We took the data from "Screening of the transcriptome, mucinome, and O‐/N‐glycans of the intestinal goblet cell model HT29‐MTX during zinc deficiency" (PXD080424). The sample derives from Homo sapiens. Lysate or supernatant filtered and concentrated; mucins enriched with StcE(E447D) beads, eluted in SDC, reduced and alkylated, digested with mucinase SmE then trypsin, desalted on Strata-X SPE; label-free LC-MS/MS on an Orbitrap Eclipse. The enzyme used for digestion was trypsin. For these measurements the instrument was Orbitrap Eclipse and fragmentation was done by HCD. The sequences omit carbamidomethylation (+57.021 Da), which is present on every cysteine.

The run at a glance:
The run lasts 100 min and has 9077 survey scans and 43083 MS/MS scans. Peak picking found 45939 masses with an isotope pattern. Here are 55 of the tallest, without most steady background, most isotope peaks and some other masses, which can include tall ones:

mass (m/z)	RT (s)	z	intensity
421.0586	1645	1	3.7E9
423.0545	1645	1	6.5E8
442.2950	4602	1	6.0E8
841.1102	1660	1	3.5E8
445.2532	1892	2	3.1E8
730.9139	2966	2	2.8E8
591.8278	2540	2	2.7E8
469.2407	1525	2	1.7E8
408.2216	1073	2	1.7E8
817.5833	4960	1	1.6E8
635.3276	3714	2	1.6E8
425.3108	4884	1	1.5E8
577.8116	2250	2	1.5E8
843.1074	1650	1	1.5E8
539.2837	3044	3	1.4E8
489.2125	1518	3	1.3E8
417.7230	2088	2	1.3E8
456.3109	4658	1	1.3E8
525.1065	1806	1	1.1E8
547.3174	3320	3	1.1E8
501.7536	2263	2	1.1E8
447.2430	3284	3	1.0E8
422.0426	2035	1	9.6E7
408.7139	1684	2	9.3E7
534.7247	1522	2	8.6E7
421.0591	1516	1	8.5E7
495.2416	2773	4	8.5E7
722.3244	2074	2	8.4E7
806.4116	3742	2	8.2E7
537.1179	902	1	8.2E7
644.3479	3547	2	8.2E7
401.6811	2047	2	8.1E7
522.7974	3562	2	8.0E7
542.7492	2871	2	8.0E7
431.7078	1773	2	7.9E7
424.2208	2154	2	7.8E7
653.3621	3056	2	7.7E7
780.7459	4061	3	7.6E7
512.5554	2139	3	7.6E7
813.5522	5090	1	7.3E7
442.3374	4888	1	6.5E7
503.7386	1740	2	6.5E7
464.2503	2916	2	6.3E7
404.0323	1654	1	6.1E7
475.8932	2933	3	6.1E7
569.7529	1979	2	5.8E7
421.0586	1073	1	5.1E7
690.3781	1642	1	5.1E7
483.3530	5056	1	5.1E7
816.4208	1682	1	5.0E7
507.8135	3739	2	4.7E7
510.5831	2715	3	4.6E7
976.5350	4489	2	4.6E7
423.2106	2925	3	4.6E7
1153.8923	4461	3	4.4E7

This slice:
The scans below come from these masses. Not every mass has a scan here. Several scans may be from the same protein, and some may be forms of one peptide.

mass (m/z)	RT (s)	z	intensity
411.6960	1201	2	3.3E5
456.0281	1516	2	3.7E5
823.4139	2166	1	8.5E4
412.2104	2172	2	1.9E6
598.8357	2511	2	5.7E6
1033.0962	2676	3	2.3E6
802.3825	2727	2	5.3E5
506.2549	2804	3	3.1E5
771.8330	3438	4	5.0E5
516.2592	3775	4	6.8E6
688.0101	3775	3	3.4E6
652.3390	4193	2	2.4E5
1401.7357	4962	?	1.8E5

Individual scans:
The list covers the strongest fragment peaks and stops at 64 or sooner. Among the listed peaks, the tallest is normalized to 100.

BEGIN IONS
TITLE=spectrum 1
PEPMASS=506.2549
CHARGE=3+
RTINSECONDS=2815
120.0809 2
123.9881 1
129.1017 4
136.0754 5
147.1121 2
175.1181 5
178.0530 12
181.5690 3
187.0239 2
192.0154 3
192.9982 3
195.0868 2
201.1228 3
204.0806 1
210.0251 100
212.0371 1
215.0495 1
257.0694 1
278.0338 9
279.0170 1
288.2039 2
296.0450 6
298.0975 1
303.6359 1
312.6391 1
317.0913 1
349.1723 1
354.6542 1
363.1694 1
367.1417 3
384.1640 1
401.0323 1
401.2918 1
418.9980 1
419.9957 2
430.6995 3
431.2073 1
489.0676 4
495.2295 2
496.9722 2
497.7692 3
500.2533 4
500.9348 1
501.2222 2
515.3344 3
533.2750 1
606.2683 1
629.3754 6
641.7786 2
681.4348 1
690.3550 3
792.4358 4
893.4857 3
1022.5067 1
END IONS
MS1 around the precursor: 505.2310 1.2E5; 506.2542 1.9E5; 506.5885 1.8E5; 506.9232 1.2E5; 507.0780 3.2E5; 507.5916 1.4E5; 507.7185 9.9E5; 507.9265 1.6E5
Ions assigned: y5 (629.3754) | y1 (175.1181) | imm. Y (136.0754) | parent-18^3 (500.2533) | y6 (792.4358) | y4 (515.3344) | y12^2 (690.3550) | b4 (367.1417) | y7 (893.4857) | y2 (288.2039) | b2 (195.0868) | b5 (495.2295) | y3 (401.2918) | b6-18 (606.2683) | b6^2 (312.6391) | b6-18^2 (303.6359) | y8 (1022.5067) | b7^2 (363.1694) | b7-17^2 (354.6542)
Matches:
1. HGGDKETYNNIIR, 99%

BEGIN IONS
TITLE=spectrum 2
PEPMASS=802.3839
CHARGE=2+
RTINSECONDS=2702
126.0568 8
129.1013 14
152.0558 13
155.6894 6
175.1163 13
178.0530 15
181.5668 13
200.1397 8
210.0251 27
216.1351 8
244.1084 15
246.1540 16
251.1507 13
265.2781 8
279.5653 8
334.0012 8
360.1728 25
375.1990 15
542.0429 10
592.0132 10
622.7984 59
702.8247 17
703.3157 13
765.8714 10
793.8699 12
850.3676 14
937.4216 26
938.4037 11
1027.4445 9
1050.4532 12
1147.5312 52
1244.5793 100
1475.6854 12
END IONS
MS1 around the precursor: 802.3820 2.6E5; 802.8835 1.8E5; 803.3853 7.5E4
Ions assigned: y11 (1244.5793) | y11^2 (622.7984) | y10 (1147.5312) | y8 (937.4216) | b3 (360.1728) | y12^2 (702.8247) | y2 (246.1540) | y3 (375.1990) | y7 (850.3676) | y1 (175.1163) | y13 (1475.6854) | parent-17^2 (793.8699) | b2 (200.1397)
Matches:
1. KACPPLSCSLDEAR, 99%

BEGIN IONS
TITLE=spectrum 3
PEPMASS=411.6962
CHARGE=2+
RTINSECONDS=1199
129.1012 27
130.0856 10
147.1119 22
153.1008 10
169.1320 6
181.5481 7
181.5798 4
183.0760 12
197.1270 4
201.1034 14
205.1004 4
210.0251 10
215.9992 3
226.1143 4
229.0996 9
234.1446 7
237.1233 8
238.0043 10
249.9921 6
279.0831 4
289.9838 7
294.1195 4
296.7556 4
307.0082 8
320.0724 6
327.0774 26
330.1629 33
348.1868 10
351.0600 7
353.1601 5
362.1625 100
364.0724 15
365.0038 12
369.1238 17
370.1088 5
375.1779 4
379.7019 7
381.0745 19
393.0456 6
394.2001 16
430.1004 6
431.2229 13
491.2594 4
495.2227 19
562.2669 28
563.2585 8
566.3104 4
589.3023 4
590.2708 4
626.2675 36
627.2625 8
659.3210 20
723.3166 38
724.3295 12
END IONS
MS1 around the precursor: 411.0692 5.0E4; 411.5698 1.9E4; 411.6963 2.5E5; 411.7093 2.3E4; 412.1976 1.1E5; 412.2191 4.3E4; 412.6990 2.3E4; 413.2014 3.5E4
Ions assigned: y6^2 (362.1625) | y6 (723.3166) | y5 (626.2675) | y6-64^2 (330.1629) | y5-64 (562.2669) | y1-18 (129.1012) | y1 (147.1119) | y6-64 (659.3210) | y4 (495.2227) | y4-64 (431.2229) | y3 (348.1868) | y1-17 (130.0856) | y2 (234.1446) | a2 (169.1320) | y6-18^2 (353.1601) | b2 (197.1270)
Matches:
1. VPMM[Oxidation]NSK, 98%

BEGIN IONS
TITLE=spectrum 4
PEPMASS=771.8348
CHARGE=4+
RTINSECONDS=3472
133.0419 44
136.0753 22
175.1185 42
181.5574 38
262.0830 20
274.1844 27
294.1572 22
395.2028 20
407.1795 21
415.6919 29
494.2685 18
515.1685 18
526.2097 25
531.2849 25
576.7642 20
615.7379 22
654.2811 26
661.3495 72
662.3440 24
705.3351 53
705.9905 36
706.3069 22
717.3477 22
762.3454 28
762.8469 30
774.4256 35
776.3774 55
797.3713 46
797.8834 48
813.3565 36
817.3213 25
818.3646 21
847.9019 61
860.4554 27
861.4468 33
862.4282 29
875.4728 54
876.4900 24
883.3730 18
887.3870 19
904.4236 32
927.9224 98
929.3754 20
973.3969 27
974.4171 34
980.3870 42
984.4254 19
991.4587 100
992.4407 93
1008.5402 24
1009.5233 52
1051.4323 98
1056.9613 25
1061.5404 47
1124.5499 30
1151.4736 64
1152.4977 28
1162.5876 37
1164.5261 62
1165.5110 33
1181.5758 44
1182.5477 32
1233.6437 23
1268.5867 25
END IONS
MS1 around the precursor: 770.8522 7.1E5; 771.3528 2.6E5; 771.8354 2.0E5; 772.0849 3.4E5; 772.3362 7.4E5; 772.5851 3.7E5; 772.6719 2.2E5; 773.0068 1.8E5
Ions assigned: y15^2 (927.9224) | y16^2 (992.4407) | y5 (661.3495) | y14^2 (847.9019) | y7 (875.4728) | y8 (1061.5404) | y13^2 (797.3713) | imm. C(cam) (133.0419) | y9 (1162.5876) | b8 (813.3565) | y6 (774.4256) | b9 (973.3969) | y8^2 (531.2849) | y10 (1233.6437) | b11^2 (615.7379) | b3 (294.1572) | b8^2 (407.1795) | b4 (395.2028) | b5 (494.2685)
Matches:
1. VGHTVGM[Oxidation]DCQECTCEAATWTLTCRPK, 99%
Another precursor seems to contribute: DLAGHCYYALCSQDCQVVR, charge 3, m/z 772.34; its peaks: y1 (175.1185) | y2 (274.1844) | y7 (904.4236) | b8 (980.3870) | y8 (991.4587) | b9 (1051.4323)

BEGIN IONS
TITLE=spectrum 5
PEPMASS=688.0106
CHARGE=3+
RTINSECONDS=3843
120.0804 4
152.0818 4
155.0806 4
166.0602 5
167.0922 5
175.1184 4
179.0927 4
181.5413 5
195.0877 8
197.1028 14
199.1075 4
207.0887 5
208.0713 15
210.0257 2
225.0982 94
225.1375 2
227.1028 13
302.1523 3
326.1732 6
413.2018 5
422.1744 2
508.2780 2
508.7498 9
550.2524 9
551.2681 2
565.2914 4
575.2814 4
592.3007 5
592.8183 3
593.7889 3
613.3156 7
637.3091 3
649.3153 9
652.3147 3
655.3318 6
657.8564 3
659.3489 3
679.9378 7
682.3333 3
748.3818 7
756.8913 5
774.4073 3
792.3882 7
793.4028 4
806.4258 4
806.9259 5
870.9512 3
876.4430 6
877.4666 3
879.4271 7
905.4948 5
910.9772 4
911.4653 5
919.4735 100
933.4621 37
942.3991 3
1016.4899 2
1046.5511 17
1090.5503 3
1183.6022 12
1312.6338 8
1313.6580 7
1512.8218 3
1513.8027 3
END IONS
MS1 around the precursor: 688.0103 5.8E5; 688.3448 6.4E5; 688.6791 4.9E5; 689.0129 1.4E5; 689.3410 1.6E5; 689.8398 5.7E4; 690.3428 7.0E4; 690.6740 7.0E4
Ions assigned: y16^2 (919.4735) | b2 (225.0982) | y8 (933.4621) | y9 (1046.5511) | a2 (197.1028) | internal-PE (227.1028) | y10 (1183.6022) | y5 (649.3153) | b9^2 (508.7498) | b5 (550.2524) | y11 (1312.6338) | b8 (879.4271) | y16^3 (613.3156) | y6 (748.3818) | internal-PEVSIE (655.3318) | y7 (876.4430) | internal-PEV (326.1732) | b14^2 (756.8913) | y10^2 (592.3007) | b2-18 (207.0887) | y14^2 iso1 (806.9259) | internal-PE-28 (199.1075) | y14^2 (806.4258) | b10^2 (565.2914) | y1 (175.1184) | b11^2 (593.7889) | y15^2 (870.9512) | b6 (637.3091) | parent-17^3 (682.3333) | b9 (1016.4899) | y3 (422.1744)
Matches:
1. SHPEVSIEHLGQVVQCSR, 99%

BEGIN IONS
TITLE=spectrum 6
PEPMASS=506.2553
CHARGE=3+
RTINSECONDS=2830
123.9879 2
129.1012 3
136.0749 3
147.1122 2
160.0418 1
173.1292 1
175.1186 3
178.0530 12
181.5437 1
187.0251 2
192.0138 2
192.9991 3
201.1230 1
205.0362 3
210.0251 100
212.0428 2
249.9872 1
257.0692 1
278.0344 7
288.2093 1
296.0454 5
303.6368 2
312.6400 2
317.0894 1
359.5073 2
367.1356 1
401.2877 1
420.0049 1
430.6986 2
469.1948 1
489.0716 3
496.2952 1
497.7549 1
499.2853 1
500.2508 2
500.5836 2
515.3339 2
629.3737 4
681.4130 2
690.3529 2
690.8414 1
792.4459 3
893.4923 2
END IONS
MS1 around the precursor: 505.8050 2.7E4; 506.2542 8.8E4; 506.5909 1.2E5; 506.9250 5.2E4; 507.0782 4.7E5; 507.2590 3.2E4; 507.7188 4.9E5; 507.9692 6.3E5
Same precursor as scan 1 and at about the same time. Recurring here: that scan's b6^2, y1, y3, y4, y5, y6, y7 and y12^2.
Ions assigned: y5 (629.3737) | imm. Y (136.0749) | y6 (792.4459) | y1 (175.1186) | parent-17^3 (500.5836) | y12^2 (690.3529) | y4 (515.3339) | y7 (893.4923) | b6-18^2 (303.6368) | parent-18^3 (500.2508) | b6^2 (312.6400) | y3 (401.2877) | b4 (367.1356)
Matches:
1. HGGDKETYNNIIR, 98%

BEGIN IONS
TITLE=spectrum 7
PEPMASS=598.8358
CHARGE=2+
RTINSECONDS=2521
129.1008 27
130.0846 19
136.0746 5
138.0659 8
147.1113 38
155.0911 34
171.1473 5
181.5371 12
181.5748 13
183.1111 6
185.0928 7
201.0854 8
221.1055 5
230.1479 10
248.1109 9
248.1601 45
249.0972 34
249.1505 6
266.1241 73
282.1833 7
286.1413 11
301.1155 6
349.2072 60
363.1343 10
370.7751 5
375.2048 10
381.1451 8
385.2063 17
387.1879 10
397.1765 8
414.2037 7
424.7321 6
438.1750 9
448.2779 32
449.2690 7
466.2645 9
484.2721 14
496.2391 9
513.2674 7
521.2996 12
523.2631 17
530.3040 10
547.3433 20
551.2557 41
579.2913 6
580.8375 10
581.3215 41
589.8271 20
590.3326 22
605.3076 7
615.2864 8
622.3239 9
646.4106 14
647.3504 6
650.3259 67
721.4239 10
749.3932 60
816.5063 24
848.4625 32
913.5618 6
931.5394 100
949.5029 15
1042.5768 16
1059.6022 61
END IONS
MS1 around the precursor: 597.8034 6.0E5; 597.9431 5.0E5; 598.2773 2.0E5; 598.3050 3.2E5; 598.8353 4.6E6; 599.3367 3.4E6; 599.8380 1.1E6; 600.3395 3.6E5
Ions assigned: y9 (931.5394) | b2 (266.1241) | b6 (650.3259) | y10 (1059.6022) | b7 (749.3932) | y3 (349.2072) | y2 (248.1601) | b5 (551.2557) | y1 (147.1113) | b2-17 (249.0972) | y4 (448.2779) | b8 (848.4625) | y1-18 (129.1008) | y8 (816.5063) | parent-17^2 (590.3326) | parent-18^2 (589.8271) | y5 (547.3433) | y1-17 (130.0846) | internal-DGLV (385.2063) | a5 (523.2631) | y10-17 (1042.5768) | b9 (949.5029) | y6 (646.4106) | y10-18^2 (521.2996) | internal-DGL (286.1413) | y2-18 (230.1479) | b7^2 (375.2048) | b3-18 (363.1343) | y10^2 (530.3040) | b2-18 (248.1109) | b4 (438.1750) | b3 (381.1451) | b8^2 (424.7321) | internal-QDG (301.1155)
Matches:
1. HQDGLVVVTTK, 99%

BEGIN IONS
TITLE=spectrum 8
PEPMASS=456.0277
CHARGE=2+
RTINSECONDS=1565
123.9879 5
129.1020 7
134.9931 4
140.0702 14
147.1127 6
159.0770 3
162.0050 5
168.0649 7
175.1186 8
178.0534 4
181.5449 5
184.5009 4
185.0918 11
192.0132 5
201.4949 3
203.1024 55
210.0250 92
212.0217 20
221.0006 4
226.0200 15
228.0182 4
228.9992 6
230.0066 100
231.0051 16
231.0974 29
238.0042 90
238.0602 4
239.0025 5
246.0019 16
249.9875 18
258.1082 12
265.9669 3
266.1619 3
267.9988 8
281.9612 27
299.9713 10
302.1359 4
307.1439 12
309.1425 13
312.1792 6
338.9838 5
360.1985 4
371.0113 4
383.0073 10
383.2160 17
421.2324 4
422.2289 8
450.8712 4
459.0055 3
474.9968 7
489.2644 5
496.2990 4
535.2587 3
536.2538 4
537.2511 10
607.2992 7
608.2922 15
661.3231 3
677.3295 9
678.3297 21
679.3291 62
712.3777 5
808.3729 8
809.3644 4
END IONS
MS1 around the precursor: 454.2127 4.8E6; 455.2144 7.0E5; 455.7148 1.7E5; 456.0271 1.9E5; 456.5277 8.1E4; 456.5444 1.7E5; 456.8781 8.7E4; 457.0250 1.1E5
Ions assigned: no ion series assigned
Matches: unknown

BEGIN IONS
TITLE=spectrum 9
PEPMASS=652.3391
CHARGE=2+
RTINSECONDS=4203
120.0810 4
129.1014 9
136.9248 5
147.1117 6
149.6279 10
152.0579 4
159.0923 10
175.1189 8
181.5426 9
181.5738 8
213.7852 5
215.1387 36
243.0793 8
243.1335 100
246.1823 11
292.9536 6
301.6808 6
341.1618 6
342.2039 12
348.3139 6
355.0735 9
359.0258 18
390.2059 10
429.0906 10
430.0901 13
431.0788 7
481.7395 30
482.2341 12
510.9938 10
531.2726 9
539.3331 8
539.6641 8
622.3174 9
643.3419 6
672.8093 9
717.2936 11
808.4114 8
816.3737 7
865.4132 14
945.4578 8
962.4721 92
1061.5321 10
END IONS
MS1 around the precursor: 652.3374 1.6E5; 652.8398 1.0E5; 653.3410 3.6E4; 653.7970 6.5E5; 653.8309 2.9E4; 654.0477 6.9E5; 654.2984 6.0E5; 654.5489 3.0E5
Ions assigned: b2 (243.1335) | y8 (962.4721) | a2 (215.1387) | y8^2 (481.7395) | y7 (865.4132) | b3 (342.2039) | internal-PGWFND (717.2936) | y2 (246.1823) | y9 (1061.5321) | imm. W (159.0923) | y1-18 (129.1014) | y9^2 (531.2726) | y5 (622.3174) | y8-17 (945.4578) | y6 (808.4114) | parent-18^2 (643.3419) | internal-PGW (341.1618) | y1 (147.1117) | imm. F (120.0810)
Matches:
1. IEVPGWFNDVK, 99%

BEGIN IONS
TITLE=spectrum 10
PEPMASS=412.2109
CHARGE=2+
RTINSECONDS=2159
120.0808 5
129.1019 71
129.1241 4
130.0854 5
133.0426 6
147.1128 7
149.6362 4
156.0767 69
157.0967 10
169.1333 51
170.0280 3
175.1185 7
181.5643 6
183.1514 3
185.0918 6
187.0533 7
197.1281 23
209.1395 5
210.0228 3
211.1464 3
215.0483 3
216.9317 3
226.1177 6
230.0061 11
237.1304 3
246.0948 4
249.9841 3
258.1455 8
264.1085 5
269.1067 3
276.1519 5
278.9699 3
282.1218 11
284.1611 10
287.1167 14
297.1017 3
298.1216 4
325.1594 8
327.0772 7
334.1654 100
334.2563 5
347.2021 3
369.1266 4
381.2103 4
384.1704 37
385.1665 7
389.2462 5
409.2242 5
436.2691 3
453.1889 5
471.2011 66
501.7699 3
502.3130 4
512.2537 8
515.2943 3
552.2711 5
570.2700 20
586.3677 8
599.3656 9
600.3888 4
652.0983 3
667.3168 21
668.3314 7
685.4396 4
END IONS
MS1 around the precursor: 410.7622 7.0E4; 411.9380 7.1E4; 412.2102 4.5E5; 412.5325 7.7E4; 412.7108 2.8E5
Ions assigned: y6^2 (334.1654) | a2 (129.1019) | y1 (156.0767) | y4 (471.2011) | internal-VP-28 (169.1333) | y3 (384.1704) | internal-VP (197.1281) | y6 (667.3168) | y5 (570.2700) | y2 (287.1167) | internal-PVS (284.1611) | b2 (157.0967) | y6-18^2 (325.1594) | internal-PVSPM (512.2537) | internal-SP (185.0918) | y4-18 (453.1889) | internal-PVSP (381.2103) | y2-18 (269.1067)
Matches:
1. GVPVSPMH, 99%

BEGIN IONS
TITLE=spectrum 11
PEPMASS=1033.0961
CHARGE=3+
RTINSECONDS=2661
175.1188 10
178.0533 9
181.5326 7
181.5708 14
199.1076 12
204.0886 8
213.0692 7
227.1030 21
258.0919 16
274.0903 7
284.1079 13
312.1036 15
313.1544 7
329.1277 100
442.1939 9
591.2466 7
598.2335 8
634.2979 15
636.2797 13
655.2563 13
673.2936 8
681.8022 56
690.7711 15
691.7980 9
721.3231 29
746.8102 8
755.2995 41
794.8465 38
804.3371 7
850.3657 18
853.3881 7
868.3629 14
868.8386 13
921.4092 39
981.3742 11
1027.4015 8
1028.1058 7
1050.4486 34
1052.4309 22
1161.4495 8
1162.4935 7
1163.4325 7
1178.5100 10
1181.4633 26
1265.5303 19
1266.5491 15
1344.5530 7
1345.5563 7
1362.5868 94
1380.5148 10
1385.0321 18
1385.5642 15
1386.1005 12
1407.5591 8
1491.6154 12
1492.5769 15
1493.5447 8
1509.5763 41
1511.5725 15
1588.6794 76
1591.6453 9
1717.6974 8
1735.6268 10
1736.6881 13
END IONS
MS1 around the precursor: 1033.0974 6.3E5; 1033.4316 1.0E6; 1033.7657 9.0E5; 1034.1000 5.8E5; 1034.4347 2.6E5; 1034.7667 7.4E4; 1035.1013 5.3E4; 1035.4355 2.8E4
Ions assigned: b3 (329.1277) | y12 (1362.5868) | y14 (1588.6794) | y12^2 (681.8022) | b14 (1509.5763) | b14^2 (755.2995) | y8 (921.4092) | y14^2 (794.8465) | y9 (1050.4486) | y6 (721.3231) | internal-EP (227.1030) | y11 (1265.5303) | y7 (850.3657) | b2 (258.0919) | b13^2 (690.7711) | b14-17 (1492.5769) | y5 (634.2979) | b16^2 (868.3629) | b12^2 (655.2563) | y13 (1491.6154) | internal-EP-28 (199.1076) | y1 (175.1188) | y10 (1178.5100) | internal-EPSQ (442.1939) | y15 (1717.6974) | y12-17^2 (673.2936) | parent-17^3 (1027.4015) | b6 (598.2335) | y12-17 (1345.5563) | b11-17 (1163.4325)
Matches:
1. CPAPGDTQHSEEAEPEPSQEAESGSWER, 99%

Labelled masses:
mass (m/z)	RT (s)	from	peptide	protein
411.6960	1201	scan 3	VPMM[Oxidation]NSK	SERPING1
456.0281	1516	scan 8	unlabelled	-
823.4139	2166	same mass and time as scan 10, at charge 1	GVPVSPMH	MUC5AC
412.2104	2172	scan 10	GVPVSPMH	MUC5AC
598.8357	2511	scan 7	HQDGLVVVTTK	MUC5AC
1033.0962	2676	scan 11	CPAPGDTQHSEEAEPEPSQEAESGSWER	MUC5AC
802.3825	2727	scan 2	KACPPLSCSLDEAR	MUC5AC
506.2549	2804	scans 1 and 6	HGGDKETYNNIIR	MUC5AC
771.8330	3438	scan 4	VGHTVGM[Oxidation]DCQECTCEAATWTLTCRPK	MUC5AC
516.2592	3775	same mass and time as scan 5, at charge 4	SHPEVSIEHLGQVVQCSR	MUC5AC
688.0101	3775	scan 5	SHPEVSIEHLGQVVQCSR	MUC5AC
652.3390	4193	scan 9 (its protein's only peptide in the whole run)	IEVPGWFNDVK	TIMD4 (rests on one peptide)
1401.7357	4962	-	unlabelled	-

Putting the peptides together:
- Scans 1, 2, 4, 5, 6, 7, 10 and 11: 7 peptides of Mucin-5AC (MUC5AC, P98088). These scans cover residues 1763-1775, 1796-1813, 5288-5313, 5485-5509 and 5619-5654 of its 5654 residues.